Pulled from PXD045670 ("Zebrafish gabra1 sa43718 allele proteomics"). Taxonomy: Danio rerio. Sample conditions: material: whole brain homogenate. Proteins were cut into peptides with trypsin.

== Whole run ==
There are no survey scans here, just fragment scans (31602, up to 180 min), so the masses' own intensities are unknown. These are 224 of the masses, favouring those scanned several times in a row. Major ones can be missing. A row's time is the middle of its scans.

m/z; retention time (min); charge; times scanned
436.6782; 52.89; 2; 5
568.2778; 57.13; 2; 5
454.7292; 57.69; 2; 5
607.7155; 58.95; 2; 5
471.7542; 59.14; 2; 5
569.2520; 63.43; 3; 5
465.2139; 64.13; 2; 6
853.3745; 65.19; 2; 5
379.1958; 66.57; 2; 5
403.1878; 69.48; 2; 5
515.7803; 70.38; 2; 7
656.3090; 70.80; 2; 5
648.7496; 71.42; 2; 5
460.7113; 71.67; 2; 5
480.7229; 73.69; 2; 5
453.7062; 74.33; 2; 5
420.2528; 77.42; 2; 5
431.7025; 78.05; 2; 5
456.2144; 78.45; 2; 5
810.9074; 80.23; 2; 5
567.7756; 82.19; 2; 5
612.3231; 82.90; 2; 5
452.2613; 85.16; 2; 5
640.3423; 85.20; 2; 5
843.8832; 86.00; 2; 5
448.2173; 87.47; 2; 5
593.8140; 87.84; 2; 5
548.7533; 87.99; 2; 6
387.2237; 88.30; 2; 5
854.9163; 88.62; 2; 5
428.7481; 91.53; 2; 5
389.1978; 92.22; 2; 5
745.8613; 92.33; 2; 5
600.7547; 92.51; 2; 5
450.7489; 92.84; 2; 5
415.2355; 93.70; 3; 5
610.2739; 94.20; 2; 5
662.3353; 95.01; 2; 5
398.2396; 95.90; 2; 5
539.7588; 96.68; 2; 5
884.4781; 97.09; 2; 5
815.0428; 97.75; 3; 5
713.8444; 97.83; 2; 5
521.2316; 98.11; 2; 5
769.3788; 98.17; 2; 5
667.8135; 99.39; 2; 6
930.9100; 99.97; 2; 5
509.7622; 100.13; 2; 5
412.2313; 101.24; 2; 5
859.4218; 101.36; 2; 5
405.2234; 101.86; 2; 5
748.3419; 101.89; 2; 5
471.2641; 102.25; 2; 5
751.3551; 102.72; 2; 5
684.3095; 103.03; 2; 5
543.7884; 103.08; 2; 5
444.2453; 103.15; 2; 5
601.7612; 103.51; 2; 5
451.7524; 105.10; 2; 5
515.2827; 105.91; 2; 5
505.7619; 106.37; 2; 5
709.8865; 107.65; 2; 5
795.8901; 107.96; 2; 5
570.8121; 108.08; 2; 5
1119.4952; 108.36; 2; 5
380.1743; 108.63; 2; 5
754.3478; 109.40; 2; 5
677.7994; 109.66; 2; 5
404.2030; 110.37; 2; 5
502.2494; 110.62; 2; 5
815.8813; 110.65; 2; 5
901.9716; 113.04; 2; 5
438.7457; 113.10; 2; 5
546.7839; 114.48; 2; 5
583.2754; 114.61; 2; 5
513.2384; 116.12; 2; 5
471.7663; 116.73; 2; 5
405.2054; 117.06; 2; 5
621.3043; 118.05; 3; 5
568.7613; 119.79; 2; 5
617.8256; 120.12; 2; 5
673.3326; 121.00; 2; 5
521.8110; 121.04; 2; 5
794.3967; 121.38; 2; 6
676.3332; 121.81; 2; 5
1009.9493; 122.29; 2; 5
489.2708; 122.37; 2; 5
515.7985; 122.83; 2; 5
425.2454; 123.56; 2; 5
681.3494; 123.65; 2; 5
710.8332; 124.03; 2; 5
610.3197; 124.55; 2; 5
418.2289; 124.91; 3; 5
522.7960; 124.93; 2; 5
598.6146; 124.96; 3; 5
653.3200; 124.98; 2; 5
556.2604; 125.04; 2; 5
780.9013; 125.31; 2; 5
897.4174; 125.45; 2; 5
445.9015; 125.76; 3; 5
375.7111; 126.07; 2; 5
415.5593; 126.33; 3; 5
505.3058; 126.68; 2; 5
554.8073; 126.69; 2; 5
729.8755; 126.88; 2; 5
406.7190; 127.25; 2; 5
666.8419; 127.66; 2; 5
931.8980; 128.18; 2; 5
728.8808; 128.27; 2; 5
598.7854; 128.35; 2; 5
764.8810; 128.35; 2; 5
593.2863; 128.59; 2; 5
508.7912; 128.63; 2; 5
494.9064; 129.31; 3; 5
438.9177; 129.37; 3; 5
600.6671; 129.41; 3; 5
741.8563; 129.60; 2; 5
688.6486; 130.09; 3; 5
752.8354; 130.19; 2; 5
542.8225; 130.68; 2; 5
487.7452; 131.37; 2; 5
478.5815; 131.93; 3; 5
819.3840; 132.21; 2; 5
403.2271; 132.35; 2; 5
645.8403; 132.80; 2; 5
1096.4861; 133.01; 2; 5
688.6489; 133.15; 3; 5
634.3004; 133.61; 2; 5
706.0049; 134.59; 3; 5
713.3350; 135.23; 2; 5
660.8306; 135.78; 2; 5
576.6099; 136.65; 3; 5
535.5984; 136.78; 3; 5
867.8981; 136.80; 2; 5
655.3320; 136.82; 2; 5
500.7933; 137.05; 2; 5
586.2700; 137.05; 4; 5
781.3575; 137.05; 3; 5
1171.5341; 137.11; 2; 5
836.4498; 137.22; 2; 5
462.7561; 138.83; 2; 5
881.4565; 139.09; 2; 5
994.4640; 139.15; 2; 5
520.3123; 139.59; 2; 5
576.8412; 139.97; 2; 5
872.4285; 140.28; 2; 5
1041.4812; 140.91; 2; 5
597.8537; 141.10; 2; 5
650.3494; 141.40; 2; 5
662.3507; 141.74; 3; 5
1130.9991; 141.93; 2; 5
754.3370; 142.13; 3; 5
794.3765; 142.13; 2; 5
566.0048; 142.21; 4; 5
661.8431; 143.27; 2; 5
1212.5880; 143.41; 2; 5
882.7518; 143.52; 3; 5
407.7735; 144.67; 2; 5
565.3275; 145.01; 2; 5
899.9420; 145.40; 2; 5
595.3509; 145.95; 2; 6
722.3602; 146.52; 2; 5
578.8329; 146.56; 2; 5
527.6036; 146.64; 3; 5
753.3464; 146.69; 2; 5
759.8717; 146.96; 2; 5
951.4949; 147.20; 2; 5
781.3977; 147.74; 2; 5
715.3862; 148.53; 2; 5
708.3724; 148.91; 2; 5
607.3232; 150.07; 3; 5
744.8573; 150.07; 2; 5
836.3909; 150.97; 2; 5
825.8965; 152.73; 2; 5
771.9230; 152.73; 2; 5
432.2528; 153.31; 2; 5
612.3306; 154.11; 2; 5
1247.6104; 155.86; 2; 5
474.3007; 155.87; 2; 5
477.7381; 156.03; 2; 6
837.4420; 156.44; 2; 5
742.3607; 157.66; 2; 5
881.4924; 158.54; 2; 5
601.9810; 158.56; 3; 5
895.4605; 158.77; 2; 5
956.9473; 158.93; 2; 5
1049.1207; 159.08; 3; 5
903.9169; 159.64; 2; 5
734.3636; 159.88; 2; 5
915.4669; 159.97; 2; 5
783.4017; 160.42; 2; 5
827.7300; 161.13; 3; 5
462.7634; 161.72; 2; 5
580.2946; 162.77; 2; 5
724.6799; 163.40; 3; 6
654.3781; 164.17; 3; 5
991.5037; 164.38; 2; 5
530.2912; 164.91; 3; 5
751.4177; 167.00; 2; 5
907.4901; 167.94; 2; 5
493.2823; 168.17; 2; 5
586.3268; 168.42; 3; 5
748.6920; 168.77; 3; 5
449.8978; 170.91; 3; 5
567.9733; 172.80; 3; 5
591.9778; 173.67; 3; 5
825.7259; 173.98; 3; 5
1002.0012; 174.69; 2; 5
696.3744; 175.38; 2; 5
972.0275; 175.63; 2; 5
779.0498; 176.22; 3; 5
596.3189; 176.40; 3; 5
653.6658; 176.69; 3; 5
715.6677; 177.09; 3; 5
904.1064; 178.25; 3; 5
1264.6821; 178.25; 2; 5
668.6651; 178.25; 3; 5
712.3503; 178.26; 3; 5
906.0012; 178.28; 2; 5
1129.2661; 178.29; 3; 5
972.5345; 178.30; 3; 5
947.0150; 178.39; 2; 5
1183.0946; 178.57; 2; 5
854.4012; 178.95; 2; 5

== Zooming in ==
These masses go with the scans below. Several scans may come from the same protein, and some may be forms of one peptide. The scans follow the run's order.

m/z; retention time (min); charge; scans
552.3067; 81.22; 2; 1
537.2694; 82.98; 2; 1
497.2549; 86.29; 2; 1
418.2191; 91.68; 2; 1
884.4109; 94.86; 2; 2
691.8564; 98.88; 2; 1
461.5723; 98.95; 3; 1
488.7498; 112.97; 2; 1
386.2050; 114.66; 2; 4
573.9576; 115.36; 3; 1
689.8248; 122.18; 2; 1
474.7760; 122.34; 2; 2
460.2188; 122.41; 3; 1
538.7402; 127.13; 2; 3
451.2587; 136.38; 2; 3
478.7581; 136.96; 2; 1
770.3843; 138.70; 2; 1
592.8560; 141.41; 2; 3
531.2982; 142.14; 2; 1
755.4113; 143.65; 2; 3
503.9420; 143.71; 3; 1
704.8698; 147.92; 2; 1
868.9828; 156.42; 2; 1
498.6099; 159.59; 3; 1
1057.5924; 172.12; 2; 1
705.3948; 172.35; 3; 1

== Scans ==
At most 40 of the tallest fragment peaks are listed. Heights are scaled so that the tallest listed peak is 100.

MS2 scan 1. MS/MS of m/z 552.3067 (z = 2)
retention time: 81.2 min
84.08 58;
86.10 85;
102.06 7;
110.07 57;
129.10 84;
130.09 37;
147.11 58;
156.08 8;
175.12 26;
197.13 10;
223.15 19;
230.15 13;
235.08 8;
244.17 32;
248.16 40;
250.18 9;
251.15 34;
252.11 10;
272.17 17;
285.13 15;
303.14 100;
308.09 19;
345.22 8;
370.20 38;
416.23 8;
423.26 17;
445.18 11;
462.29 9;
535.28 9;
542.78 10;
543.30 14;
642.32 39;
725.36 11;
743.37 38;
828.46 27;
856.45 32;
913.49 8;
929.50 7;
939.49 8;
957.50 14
Call: RLQEDTLTK (secure)
Peak labels: 84.08 is imm(K-NH3), 86.10 is imm(L/I), 102.06 is imm(E), 129.10 is y(1)-H2O, 130.09 is y(1)-NH3, 147.11 is y(1), 230.15 is y(2)-H2O, 248.16 is y(2), 462.29 is y(4), 543.30 is prec-H2O²⁺, 642.32 is b(5), 725.36 is b(6)-H2O, 743.37 is b(6), 828.46 is a(7), 856.45 is b(7), 929.50 is a(8), 939.49 is b(8)-H2O, 957.50 is b(8)

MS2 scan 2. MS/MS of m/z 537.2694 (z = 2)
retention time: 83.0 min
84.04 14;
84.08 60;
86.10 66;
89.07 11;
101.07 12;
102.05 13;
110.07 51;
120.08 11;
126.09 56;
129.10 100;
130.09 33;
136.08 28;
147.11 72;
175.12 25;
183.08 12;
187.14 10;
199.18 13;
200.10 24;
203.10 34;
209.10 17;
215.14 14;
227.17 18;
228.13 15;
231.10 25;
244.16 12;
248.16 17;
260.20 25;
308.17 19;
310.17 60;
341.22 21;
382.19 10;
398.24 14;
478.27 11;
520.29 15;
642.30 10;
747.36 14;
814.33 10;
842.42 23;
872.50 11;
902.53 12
Call: M(ox)SHALEEIK (probable)
Peak labels: 84.04 is imm(E-H2O), 84.08 is imm(K-NH3), 86.10 is imm(L/I), 102.05 is imm(E), 110.07 is imm(H), 129.10 is y(1)-H2O, 130.09 is y(1)-NH3, 147.11 is y(1), 260.20 is y(2), 814.33 is b(7)

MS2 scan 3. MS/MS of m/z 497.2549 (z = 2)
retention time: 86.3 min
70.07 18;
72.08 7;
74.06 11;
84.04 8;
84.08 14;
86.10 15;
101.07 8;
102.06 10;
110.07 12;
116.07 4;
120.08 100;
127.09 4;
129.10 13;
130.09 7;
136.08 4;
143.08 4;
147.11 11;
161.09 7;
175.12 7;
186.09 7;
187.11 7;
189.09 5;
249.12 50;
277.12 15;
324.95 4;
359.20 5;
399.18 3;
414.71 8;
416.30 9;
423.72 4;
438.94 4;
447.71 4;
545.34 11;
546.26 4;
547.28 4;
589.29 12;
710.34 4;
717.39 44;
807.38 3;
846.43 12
Call: FEGDELRK (secure)
Peak labels: 84.04 is imm(E-H2O), 84.08 is imm(K-NH3), 86.10 is imm(L/I), 102.06 is imm(E), 120.08 is imm(F), 129.10 is y(1)-H2O, 130.09 is y(1)-NH3, 147.11 is y(1), 249.12 is a(2), 277.12 is b(2), 359.20 is y(6)²⁺, 414.71 is y(7)-H2O²⁺, 416.30 is y(3), 423.72 is y(7)²⁺, 545.34 is y(4), 717.39 is y(6), 846.43 is y(7)

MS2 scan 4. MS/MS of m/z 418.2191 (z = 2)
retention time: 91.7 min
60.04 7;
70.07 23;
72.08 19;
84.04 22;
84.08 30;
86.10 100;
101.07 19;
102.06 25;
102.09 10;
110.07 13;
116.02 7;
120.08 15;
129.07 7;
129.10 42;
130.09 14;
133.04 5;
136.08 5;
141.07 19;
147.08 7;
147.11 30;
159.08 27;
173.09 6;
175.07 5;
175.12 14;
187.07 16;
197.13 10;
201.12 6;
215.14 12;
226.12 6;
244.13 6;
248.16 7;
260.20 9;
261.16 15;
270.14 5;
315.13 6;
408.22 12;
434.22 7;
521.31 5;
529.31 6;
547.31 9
Call: GEQIFNK (secure)
Peak labels: 84.04 is imm(E-H2O), 84.08 is imm(K-NH3), 86.10 is imm(L/I), 101.07 is imm(Q), 102.06 is imm(E), 120.08 is imm(F), 129.10 is y(1)-H2O, 130.09 is y(1)-NH3, 147.11 is y(1), 159.08 is a(2), 187.07 is b(2), 244.13 is y(2)-NH3, 261.16 is y(2), 315.13 is b(3), 408.22 is y(3), 521.31 is y(4)

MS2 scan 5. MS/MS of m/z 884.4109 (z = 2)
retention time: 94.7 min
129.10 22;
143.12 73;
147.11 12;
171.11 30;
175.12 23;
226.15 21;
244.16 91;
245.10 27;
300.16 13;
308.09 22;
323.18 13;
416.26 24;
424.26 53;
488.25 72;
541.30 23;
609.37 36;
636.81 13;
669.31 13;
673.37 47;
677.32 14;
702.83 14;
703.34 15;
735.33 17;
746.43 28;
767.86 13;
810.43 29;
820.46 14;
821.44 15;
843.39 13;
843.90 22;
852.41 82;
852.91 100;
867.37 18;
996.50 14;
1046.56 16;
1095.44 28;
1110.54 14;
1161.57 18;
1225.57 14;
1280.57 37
Call: GIEDQDNWHGKPM(ox)PK (secure)
Peak labels: 129.10 is y(1)-H2O, 143.12 is a(2), 147.11 is y(1), 171.11 is b(2), 226.15 is y(2)-H2O, 244.16 is y(2), 245.10 is int PM(ox), 300.16 is b(3), 323.18 is int HGK, 424.26 is y(4)-CH4SO, 488.25 is y(4), 609.37 is y(6)-CH4SO, 673.37 is y(6), 677.32 is y(11)²⁺, 746.43 is y(7)-CH4SO, 810.43 is y(7), 852.41 is prec-CH4SO²⁺, 852.91 is prec-CH4SO²⁺ 13C, 996.50 is y(8), 1046.56 is y(9)-CH4SO, 1095.44 is b(9), 1110.54 is y(9), 1161.57 is y(10)-CH4SO, 1225.57 is y(10), 1280.57 is b(11)

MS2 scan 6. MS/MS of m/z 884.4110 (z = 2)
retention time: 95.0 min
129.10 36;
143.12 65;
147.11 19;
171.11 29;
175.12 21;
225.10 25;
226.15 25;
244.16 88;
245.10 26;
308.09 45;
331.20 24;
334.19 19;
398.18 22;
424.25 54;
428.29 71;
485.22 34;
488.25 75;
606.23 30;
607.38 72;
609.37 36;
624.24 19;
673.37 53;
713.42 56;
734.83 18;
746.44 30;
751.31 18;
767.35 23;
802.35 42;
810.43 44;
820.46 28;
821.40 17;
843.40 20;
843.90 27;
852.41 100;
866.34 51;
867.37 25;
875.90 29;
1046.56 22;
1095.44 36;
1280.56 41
Same precursor as scan 5 and at about the same time. The peaks in common include that scan's b(2), b(9), b(11), y(1), y(2), y(4), y(6) and y(7).
Call: GIEDQDNWHGKPM(ox)PK (secure)
Peak labels: 129.10 is y(1)-H2O, 143.12 is a(2), 147.11 is y(1), 171.11 is b(2), 226.15 is y(2)-H2O, 244.16 is y(2), 424.25 is y(4)-CH4SO, 488.25 is y(4), 609.37 is y(6)-CH4SO, 673.37 is y(6), 734.83 is y(12)²⁺, 802.35 is b(14)-H2O²⁺, 810.43 is y(7), 852.41 is prec-CH4SO²⁺, 875.90 is prec-NH3²⁺, 1095.44 is b(9), 1280.56 is b(11)

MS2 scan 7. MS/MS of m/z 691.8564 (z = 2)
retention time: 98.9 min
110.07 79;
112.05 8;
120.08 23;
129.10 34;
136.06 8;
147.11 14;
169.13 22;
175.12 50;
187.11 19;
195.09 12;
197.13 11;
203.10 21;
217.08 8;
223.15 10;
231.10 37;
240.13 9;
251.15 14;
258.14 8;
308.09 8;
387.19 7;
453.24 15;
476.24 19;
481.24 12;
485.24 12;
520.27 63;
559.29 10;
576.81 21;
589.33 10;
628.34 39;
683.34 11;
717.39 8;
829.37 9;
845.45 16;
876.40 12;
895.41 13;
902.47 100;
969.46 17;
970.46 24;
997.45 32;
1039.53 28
Call: TELHGQQISVDR (secure)
Peak labels: 110.07 is imm(H), 175.12 is y(1), 187.11 is int SV, 195.09 is int HG, 203.10 is a(2), 223.15 is int LH-CO, 231.10 is b(2), 251.15 is int LH, 453.24 is a(4), 476.24 is y(4), 481.24 is b(4), 520.27 is y(9)²⁺, 576.81 is y(10)²⁺, 589.33 is y(5), 683.34 is prec-NH3²⁺, 717.39 is y(6), 845.45 is y(7), 902.47 is y(8), 1039.53 is y(9)

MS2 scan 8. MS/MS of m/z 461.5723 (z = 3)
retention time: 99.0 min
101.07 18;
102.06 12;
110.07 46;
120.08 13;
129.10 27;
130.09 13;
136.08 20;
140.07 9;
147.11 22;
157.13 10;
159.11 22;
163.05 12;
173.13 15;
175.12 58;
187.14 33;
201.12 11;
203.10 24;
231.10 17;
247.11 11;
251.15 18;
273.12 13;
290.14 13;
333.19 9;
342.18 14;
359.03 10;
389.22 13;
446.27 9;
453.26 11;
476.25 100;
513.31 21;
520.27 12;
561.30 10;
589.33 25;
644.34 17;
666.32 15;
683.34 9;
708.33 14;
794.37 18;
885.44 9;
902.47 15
The same neutral mass as scan 7, at another charge and at about the same time. Recurring here: that scan's b(2), y(1), y(4), y(5), y(8) and y(9)²⁺.
Call: TELHGQQISVDR (secure)
Peak labels: 101.07 is imm(Q), 102.06 is imm(E), 110.07 is imm(H), 173.13 is int IS-CO, 175.12 is y(1), 201.12 is int IS, 203.10 is a(2), 231.10 is b(2), 251.15 is int LH, 273.12 is y(2)-NH3, 290.14 is y(2), 389.22 is y(3), 476.25 is y(4), 520.27 is y(9)²⁺, 589.33 is y(5), 666.32 is b(6), 794.37 is b(7), 885.44 is y(8)-NH3, 902.47 is y(8)

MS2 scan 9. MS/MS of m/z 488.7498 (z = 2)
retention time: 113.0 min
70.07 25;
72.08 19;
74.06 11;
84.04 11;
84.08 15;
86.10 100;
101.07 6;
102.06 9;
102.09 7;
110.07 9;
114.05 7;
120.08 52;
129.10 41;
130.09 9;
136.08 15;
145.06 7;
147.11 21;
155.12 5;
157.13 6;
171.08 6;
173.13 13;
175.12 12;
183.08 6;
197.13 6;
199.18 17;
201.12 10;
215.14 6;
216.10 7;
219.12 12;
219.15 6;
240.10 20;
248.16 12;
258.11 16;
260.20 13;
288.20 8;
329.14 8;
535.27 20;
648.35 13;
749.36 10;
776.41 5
Call: (ac)-ASGAISAETK (secure)
Peak labels: 74.06 is imm(T), 84.04 is imm(E-H2O), 84.08 is imm(K-NH3), 86.10 is imm(L/I), 102.06 is imm(E), 114.05 is b(1), 129.10 is y(1)-H2O, 130.09 is y(1)-NH3, 147.11 is y(1), 183.08 is b(2)-H2O, 216.10 is int SGA, 240.10 is b(3)-H2O, 248.16 is y(2), 258.11 is b(3), 329.14 is b(4), 535.27 is y(5), 648.35 is y(6), 776.41 is y(8)

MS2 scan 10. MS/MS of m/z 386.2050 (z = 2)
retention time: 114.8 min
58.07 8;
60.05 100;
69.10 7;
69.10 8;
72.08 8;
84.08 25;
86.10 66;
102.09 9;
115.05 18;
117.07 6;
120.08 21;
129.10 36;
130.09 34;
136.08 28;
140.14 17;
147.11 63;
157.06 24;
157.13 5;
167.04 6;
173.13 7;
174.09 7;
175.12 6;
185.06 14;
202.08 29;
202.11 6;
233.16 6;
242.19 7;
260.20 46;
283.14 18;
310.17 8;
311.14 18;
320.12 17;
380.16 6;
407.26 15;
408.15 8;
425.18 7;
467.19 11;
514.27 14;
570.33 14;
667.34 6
Call: GSLGFYK (favoured)
Peak labels: 60.05 is imm(S), 84.08 is imm(K-NH3), 86.10 is imm(L/I), 117.07 is a(2), 120.08 is imm(F), 129.10 is y(1)-H2O, 130.09 is y(1)-NH3, 136.08 is imm(Y), 147.11 is y(1), 310.17 is y(2), 514.27 is y(4)

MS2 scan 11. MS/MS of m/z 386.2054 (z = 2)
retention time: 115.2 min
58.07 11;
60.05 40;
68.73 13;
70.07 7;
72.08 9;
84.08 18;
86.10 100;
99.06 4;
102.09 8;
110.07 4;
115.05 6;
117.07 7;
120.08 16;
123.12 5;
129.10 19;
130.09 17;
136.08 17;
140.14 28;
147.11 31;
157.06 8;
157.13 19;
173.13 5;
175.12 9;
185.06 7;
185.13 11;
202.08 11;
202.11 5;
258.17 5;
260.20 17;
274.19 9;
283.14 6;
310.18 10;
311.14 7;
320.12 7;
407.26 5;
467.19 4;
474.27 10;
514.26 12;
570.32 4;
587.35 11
Call: GSLGFYK (uncertain)
Peak labels: 60.05 is imm(S), 84.08 is imm(K-NH3), 86.10 is imm(L/I), 117.07 is a(2), 120.08 is imm(F), 129.10 is y(1)-H2O, 130.09 is y(1)-NH3, 136.08 is imm(Y), 147.11 is y(1), 310.18 is y(2), 514.26 is y(4)

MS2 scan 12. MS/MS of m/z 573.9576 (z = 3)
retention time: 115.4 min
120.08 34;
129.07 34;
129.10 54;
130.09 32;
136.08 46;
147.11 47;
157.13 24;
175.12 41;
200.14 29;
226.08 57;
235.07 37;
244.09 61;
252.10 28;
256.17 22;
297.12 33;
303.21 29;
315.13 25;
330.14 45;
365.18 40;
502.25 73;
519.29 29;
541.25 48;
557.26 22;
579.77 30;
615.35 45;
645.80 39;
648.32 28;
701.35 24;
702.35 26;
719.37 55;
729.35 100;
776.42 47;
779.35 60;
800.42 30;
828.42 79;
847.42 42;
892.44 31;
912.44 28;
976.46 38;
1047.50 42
Call: TSRPDTAVIYNPEEK (probable)
Peak labels: 129.10 is y(1)-H2O, 130.09 is y(1)-NH3, 136.08 is imm(Y), 147.11 is y(1), 365.18 is b(7)²⁺, 502.25 is y(4), 557.26 is b(5), 701.35 is a(7), 729.35 is b(7), 779.35 is y(6), 800.42 is a(8), 828.42 is b(8), 892.44 is y(7)
Further peaks fit a co-eluting peptide: ENALDQAEQAETDRK (3+, m/z 573.27): 244.09 is b(2), 303.21 is y(2), 315.13 is b(3), 519.29 is y(4), 648.32 is y(5), 719.37 is y(6), 847.42 is y(7), 976.46 is y(8), 1047.50 is y(9)

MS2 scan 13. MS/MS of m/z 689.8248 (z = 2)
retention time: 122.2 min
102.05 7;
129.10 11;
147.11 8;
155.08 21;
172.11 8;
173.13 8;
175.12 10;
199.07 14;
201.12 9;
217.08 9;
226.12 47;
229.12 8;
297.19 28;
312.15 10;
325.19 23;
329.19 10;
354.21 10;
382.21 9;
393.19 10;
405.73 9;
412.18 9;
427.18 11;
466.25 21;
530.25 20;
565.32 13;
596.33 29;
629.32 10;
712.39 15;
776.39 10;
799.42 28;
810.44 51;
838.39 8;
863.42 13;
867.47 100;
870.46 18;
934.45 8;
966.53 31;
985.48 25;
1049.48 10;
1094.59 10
Call: ESLDASFVHAM(ox)R (secure)
Peak labels: 102.05 is a(1), 175.12 is y(1), 199.07 is b(2)-H2O, 217.08 is b(2), 312.15 is b(3)-H2O, 329.19 is y(3)-CH4SO, 393.19 is y(3), 427.18 is b(4)-H2O, 466.25 is y(4)-CH4SO, 530.25 is y(4), 565.32 is y(5)-CH4SO, 629.32 is y(5), 712.39 is y(6)-CH4SO, 776.39 is y(6), 799.42 is y(7)-CH4SO, 863.42 is y(7), 870.46 is y(8)-CH4SO, 934.45 is y(8), 985.48 is y(9)-CH4SO, 1049.48 is y(9)

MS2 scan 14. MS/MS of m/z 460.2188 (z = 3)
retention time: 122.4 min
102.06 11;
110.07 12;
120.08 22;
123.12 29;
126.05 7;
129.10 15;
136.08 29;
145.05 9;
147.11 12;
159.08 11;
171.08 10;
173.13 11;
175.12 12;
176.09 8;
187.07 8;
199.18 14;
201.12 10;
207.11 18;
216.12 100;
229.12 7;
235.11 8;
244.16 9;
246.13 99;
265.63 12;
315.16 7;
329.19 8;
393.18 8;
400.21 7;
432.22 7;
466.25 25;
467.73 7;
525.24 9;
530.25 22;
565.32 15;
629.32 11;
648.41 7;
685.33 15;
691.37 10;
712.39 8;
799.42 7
Same neutral mass as scan 13, in a different charge state and at about the same time. Shared peaks include that scan's y(1), y(4) and y(5).
Call: ESLDASFVHAM(ox)R (secure)
Peak labels: 102.06 is a(1), 110.07 is imm(H), 120.08 is imm(F), 175.12 is y(1), 265.63 is y(4)²⁺, 315.16 is y(5)²⁺, 329.19 is y(3)-CH4SO, 466.25 is y(4)-CH4SO, 467.73 is y(8)²⁺, 525.24 is y(9)²⁺, 530.25 is y(4), 565.32 is y(5)-CH4SO, 629.32 is y(5), 712.39 is y(6)-CH4SO, 799.42 is y(7)-CH4SO

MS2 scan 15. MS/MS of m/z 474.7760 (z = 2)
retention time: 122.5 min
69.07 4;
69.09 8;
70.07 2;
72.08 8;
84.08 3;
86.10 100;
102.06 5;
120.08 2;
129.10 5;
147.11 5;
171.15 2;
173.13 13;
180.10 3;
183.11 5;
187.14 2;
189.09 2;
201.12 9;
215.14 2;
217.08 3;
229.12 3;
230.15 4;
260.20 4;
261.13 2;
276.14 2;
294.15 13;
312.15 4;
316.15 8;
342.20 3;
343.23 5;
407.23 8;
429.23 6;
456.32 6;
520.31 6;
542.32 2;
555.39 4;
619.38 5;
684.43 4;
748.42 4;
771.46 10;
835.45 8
Call: ISEVLLM(ox)K (secure)
Peak labels: 72.08 is imm(V), 84.08 is imm(K-NH3), 86.10 is imm(L/I), 102.06 is imm(E), 129.10 is y(1)-H2O, 147.11 is y(1), 173.13 is a(2), 183.11 is b(2)-H2O, 189.09 is int SE-CO, 201.12 is b(2), 217.08 is int SE, 229.12 is int EV, 230.15 is y(2)-CH4SO, 261.13 is int LM(ox), 276.14 is y(2)-H2O, 294.15 is y(2), 312.15 is b(3)-H2O, 316.15 is int SEV, 342.20 is int EVL, 343.23 is y(3)-CH4SO, 407.23 is y(3), 429.23 is b(4), 456.32 is y(4)-CH4SO, 520.31 is y(4), 542.32 is b(5), 555.39 is y(5)-CH4SO, 619.38 is y(5), 684.43 is y(6)-CH4SO, 748.42 is y(6), 771.46 is y(7)-CH4SO, 835.45 is y(7)

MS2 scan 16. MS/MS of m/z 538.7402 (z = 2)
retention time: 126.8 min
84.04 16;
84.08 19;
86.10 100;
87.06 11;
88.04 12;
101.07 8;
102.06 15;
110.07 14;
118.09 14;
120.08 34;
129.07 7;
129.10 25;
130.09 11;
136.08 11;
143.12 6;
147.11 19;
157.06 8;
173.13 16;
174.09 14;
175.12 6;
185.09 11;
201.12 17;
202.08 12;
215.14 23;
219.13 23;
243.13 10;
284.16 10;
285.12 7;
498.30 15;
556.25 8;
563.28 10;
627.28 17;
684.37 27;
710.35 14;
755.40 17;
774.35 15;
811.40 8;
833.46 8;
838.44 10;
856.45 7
Call: NSTFADM(ox)FK (secure)
Peak labels: 84.08 is imm(K-NH3), 87.06 is a(1), 88.04 is imm(D), 120.08 is imm(F), 129.10 is y(1)-H2O, 130.09 is y(1)-NH3, 147.11 is y(1), 174.09 is a(2), 202.08 is b(2), 285.12 is b(3)-H2O, 556.25 is y(4), 563.28 is y(5)-CH4SO, 627.28 is y(5), 710.35 is y(6)-CH4SO, 774.35 is y(6)

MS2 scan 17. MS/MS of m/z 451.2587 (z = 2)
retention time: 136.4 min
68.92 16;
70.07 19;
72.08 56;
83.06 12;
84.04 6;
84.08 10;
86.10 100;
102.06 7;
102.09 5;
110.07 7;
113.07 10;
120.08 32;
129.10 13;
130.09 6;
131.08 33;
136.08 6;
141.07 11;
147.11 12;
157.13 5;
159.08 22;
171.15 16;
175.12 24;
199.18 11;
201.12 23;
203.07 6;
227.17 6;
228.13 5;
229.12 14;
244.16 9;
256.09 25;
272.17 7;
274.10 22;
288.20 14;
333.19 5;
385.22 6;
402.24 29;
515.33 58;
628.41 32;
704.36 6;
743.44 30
Call: ASDLLNLR (secure)
Peak labels: 86.10 is imm(L/I), 131.08 is a(2), 141.07 is b(2)-H2O, 159.08 is b(2), 175.12 is y(1), 199.18 is int LL-CO, 201.12 is int DL-CO, 203.07 is int SD, 227.17 is int LL, 228.13 is int LN, 229.12 is int DL, 256.09 is b(3)-H2O, 274.10 is b(3), 288.20 is y(2), 385.22 is y(3)-NH3, 402.24 is y(3), 515.33 is y(4), 628.41 is y(5), 743.44 is y(6)

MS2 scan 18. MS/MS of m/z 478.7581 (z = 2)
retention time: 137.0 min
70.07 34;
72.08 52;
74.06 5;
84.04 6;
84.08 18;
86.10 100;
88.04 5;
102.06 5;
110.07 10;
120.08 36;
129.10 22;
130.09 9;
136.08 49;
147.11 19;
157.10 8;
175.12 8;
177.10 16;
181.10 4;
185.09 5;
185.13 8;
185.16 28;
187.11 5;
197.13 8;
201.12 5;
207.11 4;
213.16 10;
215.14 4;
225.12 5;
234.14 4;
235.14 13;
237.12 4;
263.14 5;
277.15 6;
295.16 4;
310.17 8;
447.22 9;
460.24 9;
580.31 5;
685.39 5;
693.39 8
Call: VLEAYFSK (uncertain)
Peak labels: 72.08 is imm(V), 84.04 is imm(E-H2O), 84.08 is imm(K-NH3), 86.10 is imm(L/I), 102.06 is imm(E), 120.08 is imm(F), 129.10 is y(1)-H2O, 130.09 is y(1)-NH3, 136.08 is imm(Y), 147.11 is y(1), 185.16 is a(2), 213.16 is b(2), 234.14 is y(2)

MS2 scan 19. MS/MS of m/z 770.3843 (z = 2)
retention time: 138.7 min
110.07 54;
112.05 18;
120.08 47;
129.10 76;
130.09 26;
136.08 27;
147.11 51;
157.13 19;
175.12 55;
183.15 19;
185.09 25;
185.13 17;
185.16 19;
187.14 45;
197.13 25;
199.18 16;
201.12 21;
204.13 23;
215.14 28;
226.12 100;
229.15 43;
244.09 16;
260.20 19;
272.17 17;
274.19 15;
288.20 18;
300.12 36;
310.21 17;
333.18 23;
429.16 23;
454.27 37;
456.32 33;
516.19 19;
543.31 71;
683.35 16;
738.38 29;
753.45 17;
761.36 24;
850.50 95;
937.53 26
Call: SSPSDESPPLPLEGK (secure)
Peak labels: 129.10 is y(1)-H2O, 130.09 is y(1)-NH3, 147.11 is y(1), 204.13 is y(2), 300.12 is int PSD, 333.18 is y(3), 429.16 is int PSDE, 516.19 is int PSDES, 543.31 is y(5), 683.35 is y(13)²⁺, 753.45 is y(7), 850.50 is y(8), 937.53 is y(9)

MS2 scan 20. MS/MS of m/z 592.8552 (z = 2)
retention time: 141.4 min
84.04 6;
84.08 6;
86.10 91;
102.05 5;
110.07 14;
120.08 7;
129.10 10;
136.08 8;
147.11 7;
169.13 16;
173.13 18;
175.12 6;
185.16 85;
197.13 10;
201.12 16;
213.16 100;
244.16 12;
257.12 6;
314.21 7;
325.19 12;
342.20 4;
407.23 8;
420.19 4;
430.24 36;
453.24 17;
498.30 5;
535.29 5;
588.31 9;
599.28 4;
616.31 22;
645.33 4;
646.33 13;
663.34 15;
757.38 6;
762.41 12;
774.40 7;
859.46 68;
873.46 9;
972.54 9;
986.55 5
Call: VLIPVQQYPK (secure)
Peak labels: 84.04 is imm(Q-NH3), 84.08 is imm(K-NH3), 86.10 is imm(L/I), 129.10 is y(1)-H2O, 136.08 is imm(Y), 147.11 is y(1), 169.13 is int PV-CO, 185.16 is a(2), 197.13 is int PV, 213.16 is b(2), 244.16 is y(2), 257.12 is int QQ, 325.19 is int PVQ, 407.23 is y(3), 420.19 is int QQY, 430.24 is y(7)²⁺, 453.24 is int PVQQ, 535.29 is y(4), 616.31 is int PVQQY, 663.34 is y(5), 762.41 is y(6), 859.46 is y(7), 972.54 is y(8)
Further peaks fit a co-eluting peptide: SLLVQAEGIEK (2+, m/z 593.84): 201.12 is b(2), 314.21 is b(3), 774.40 is y(7), 873.46 is y(8), 986.55 is y(9)

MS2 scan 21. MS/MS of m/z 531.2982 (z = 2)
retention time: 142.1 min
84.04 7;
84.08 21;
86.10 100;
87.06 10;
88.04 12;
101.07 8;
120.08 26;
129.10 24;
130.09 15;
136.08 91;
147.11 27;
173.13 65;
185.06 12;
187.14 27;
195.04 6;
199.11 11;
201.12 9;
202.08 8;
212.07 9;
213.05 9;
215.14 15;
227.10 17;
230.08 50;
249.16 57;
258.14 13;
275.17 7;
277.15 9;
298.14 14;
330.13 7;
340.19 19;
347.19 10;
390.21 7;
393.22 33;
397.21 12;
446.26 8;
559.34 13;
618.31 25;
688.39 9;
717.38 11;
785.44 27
Call: YLPELVAEK (secure)
Peak labels: 84.04 is imm(E-H2O), 84.08 is imm(K-NH3), 86.10 is imm(L/I), 129.10 is y(1)-H2O, 130.09 is y(1)-NH3, 136.08 is imm(Y), 147.11 is y(1), 199.11 is int PE-CO, 227.10 is int PE, 249.16 is a(2), 258.14 is y(2)-H2O, 277.15 is b(2), 340.19 is int LPE, 347.19 is y(3), 393.22 is y(7)²⁺, 446.26 is y(4), 559.34 is y(5), 688.39 is y(6), 785.44 is y(7)

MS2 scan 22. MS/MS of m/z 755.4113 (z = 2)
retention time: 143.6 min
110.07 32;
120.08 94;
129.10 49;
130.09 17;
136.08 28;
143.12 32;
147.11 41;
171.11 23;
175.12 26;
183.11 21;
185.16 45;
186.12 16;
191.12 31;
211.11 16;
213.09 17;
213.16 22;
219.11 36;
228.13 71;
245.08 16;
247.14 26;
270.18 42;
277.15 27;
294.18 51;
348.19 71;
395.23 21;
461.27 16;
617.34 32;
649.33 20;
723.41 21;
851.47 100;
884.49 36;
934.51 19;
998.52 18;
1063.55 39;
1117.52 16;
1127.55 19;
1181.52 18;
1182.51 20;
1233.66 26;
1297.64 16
Call: LVGIEM(ox)PHSLLER (secure)
Peak labels: 110.07 is imm(H), 175.12 is y(1), 185.16 is a(2), 213.16 is b(2), 270.18 is b(3), 649.33 is y(11)²⁺, 851.47 is y(7), 934.51 is y(8)-CH4SO, 998.52 is y(8), 1063.55 is y(9)-CH4SO, 1127.55 is y(9), 1233.66 is y(11)-CH4SO, 1297.64 is y(11)

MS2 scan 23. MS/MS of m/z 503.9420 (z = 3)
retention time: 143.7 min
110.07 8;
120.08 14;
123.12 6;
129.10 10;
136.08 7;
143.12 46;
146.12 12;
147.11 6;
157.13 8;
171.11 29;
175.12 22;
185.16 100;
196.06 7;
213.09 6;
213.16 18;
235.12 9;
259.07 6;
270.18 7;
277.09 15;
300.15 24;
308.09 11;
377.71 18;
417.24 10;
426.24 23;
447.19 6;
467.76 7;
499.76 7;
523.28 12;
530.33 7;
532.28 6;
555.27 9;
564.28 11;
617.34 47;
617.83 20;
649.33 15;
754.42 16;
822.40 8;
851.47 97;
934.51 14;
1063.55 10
Same neutral mass as scan 22, at another charge and at about the same time. Recurring here: that scan's b(2), b(3), y(1), y(7) and y(11)²⁺.
Call: LVGIEM(ox)PHSLLER (secure)
Peak labels: 110.07 is imm(H), 143.12 is int GI-CO, 171.11 is int GI, 175.12 is y(1), 185.16 is a(2), 213.16 is b(2), 235.12 is int PH, 259.07 is int EM(ox)-H2O, 270.18 is b(3), 277.09 is int EM(ox), 300.15 is int GIE, 377.71 is y(6)²⁺, 417.24 is y(3), 426.24 is y(7)²⁺, 447.19 is int GIEM(ox), 467.76 is y(8)-CH4SO²⁺, 499.76 is y(8)²⁺, 530.33 is y(4), 532.28 is y(9)-CH4SO²⁺, 555.27 is y(9)-H2O²⁺, 564.28 is y(9)²⁺, 649.33 is y(11)²⁺, 754.42 is y(6), 851.47 is y(7), 934.51 is y(8)-CH4SO, 1063.55 is y(9)-CH4SO

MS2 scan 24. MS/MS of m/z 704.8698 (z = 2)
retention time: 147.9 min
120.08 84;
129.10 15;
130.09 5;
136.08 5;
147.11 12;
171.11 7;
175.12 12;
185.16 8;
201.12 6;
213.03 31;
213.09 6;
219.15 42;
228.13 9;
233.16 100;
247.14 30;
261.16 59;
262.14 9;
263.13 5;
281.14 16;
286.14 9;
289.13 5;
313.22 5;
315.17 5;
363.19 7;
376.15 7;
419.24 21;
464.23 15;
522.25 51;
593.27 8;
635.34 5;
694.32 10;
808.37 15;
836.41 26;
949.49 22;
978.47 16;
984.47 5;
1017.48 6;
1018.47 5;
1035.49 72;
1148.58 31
Call: LFIGGLNTETSEK (secure)
Peak labels: 120.08 is imm(F), 129.10 is y(1)-H2O, 130.09 is y(1)-NH3, 147.11 is y(1), 171.11 is int IG, 228.13 is int LN, 233.16 is a(2), 261.16 is b(2), 363.19 is y(3), 464.23 is y(4), 593.27 is y(5), 694.32 is y(6), 808.37 is y(7), 978.47 is y(9), 1017.48 is y(10)-H2O, 1018.47 is y(10)-NH3, 1035.49 is y(10), 1148.58 is y(11)

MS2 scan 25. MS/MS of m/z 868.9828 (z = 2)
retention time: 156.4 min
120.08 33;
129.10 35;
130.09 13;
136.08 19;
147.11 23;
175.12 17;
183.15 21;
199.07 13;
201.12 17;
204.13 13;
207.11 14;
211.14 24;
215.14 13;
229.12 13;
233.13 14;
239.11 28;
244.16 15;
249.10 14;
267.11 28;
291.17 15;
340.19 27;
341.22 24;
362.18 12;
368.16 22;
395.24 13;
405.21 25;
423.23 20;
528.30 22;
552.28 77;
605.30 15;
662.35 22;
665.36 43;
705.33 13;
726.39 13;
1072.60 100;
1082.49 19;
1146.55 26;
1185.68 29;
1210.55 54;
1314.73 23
Call: AITHELPSLLGSINSGK (secure)
Peak labels: 129.10 is y(1)-H2O, 130.09 is y(1)-NH3, 147.11 is y(1), 183.15 is int LP-CO, 201.12 is int SL, 204.13 is y(2), 211.14 is int LP, 215.14 is int IT, 239.11 is int TH, 249.10 is int HE-H2O, 267.11 is int HE, 291.17 is y(3), 340.19 is int ELP, 368.16 is int THE, 395.24 is a(4), 405.21 is y(4), 423.23 is b(4), 552.28 is b(5), 662.35 is y(7), 665.36 is b(6), 726.39 is y(14)²⁺, 1072.60 is y(11), 1185.68 is y(12), 1314.73 is y(13)

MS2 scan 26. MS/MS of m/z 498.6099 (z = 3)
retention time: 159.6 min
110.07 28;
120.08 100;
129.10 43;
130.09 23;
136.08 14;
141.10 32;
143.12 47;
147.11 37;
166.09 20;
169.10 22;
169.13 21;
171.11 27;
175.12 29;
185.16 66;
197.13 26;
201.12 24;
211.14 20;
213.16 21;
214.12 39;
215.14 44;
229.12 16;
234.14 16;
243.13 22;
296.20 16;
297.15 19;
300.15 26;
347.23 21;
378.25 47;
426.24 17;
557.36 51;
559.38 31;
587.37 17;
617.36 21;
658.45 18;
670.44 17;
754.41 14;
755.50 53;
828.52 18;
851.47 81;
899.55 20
Compared with scan 23, the neutral mass is about 16.00 Da lighter. Shared peaks include that scan's b(2), y(1), y(6), y(7) and y(7)²⁺.
Call: LVGIEMPHSLLER (probable)
Peak labels: 110.07 is imm(H), 175.12 is y(1), 185.16 is a(2), 213.16 is b(2), 300.15 is int GIE, 426.24 is y(7)²⁺, 617.36 is y(5), 754.41 is y(6), 851.47 is y(7)

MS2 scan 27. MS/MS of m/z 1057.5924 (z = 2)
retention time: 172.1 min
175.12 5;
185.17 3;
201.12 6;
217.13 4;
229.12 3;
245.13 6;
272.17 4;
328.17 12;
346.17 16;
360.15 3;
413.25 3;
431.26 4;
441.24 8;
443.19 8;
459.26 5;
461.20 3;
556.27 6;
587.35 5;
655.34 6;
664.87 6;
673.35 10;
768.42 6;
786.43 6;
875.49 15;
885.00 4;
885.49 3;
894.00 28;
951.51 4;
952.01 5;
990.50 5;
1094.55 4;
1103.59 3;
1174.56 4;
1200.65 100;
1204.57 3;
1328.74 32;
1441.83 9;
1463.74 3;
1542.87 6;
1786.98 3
Call: VIDPFTIKPLDASTIVASAR (secure)
Peak labels: 175.12 is y(1), 185.17 is a(2), 217.13 is int PF-CO, 245.13 is int PF, 346.17 is int PFT, 360.15 is int DPF, 459.26 is int PFTI, 461.20 is int DPFT, 587.35 is int PFTIK, 655.34 is b(6)-H2O, 664.87 is y(13)²⁺, 673.35 is b(6), 768.42 is b(7)-H2O, 786.43 is b(7), 875.49 is y(9), 885.00 is y(17)-H2O²⁺, 885.49 is y(17)-NH3²⁺, 894.00 is y(17)²⁺, 951.51 is y(18)²⁺, 952.01 is y(18)²⁺ 13C, 990.50 is y(10), 1103.59 is y(11), 1200.65 is y(12), 1328.74 is y(13), 1441.83 is y(14), 1542.87 is y(15), 1786.98 is y(17)

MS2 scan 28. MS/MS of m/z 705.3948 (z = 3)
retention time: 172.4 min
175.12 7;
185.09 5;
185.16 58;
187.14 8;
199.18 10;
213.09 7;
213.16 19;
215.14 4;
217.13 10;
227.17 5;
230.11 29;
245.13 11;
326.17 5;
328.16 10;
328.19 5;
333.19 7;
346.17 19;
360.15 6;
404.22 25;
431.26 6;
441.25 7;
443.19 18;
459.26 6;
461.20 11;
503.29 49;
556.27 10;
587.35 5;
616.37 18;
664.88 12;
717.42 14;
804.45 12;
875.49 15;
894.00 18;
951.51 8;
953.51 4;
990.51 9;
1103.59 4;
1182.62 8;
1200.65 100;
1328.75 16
The same neutral mass as scan 27, at another charge and at about the same time. The peaks in common include that scan's y(1), y(9), y(10), y(12), y(13), y(13)²⁺, y(17)²⁺ and y(18)²⁺.
Call: VIDPFTIKPLDASTIVASAR (probable)
Peak labels: 175.12 is y(1), 185.09 is int DP-CO, 185.16 is a(2), 187.14 is int TI-CO, 213.09 is int DP, 213.16 is b(2), 215.14 is int TI, 217.13 is int PF-CO, 230.11 is int ASA, 245.13 is int PF, 326.17 is int IDP, 328.16 is int PFT-H2O, 328.19 is b(3), 333.19 is y(3), 346.17 is int PFT, 360.15 is int DPF, 404.22 is y(4), 459.26 is int PFTI, 461.20 is int DPFT, 503.29 is y(5), 587.35 is int PFTIK, 616.37 is y(6), 664.88 is y(13)²⁺, 717.42 is y(7), 804.45 is y(8), 875.49 is y(9), 894.00 is y(17)²⁺, 951.51 is y(18)²⁺, 990.51 is y(10), 1200.65 is y(12), 1328.75 is y(13)

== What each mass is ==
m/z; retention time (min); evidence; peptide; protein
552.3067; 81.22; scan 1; RLQEDTLTK; khdrbs3
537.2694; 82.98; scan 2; M(ox)SHALEEIK; khdrbs2
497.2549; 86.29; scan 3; FEGDELRK; khdrbs2
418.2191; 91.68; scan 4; GEQIFNK; sltm
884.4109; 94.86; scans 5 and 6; GIEDQDNWHGKPM(ox)PK; tktb
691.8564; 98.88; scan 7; TELHGQQISVDR; sltm
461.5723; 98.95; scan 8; TELHGQQISVDR; sltm
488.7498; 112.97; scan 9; (ac)-ASGAISAETK; sltm
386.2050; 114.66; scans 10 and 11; GSLGFYK (uncertain); -
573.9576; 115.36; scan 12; TSRPDTAVIYNPEEK; tktb
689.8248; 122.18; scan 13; ESLDASFVHAM(ox)R; khdrbs2
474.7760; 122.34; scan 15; ISEVLLM(ox)K; rbmx
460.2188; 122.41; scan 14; ESLDASFVHAM(ox)R; khdrbs2
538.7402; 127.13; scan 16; NSTFADM(ox)FK; tktb
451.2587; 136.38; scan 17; ASDLLNLR; tktb
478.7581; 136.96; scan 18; VLEAYFSK (uncertain); rbmx, if the peptide is right
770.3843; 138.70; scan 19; SSPSDESPPLPLEGK; map1ab
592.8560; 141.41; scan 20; VLIPVQQYPK; khdrbs2
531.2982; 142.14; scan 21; YLPELVAEK; khdrbs2
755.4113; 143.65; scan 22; LVGIEM(ox)PHSLLER; srl
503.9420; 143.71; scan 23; LVGIEM(ox)PHSLLER; srl
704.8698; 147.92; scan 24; LFIGGLNTETSEK; rbmx
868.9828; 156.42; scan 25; AITHELPSLLGSINSGK; srl
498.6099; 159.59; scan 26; LVGIEMPHSLLER; srl
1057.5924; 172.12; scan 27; VIDPFTIKPLDASTIVASAR; tktb
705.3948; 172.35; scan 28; VIDPFTIKPLDASTIVASAR; tktb

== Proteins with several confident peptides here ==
- Scans 2, 3, 13, 14, 20 and 21: 5 peptides of KH domain-containing, RNA-binding, signal transduction-associated protein 2 (khdrbs2, Q08BJ2). These scans cover residues 6-26, 35-42, 64-73 and 148-156 of its 346 residues.
- Scans 4, 7, 8 and 9: 3 peptides of SAFB-like transcription modulator (sltm, F1Q6F9). These scans cover residues 2-11, 385-396 and 501-507 of its 983 residues.
- Scans 5, 6, 12, 16, 17, 27 and 28: 5 peptides of transketolase (tktb, Q6PHI8). These scans cover residues 93-100, 252-266, 347-355, 475-489 and 534-553 of its 625 residues.
- Scans 15 and 24: 2 peptides of RNA-binding motif protein, X chromosome (rbmx, Q7ZWA3). These scans cover residues 10-22 and 34-41 of its 379 residues. Scan 18 may belong here too.
- Scans 22, 23, 25 and 26: 2 peptides of Sarcalumenin (srl, A0AUR2). These scans cover residues 182-194 and 443-459 of its 482 residues.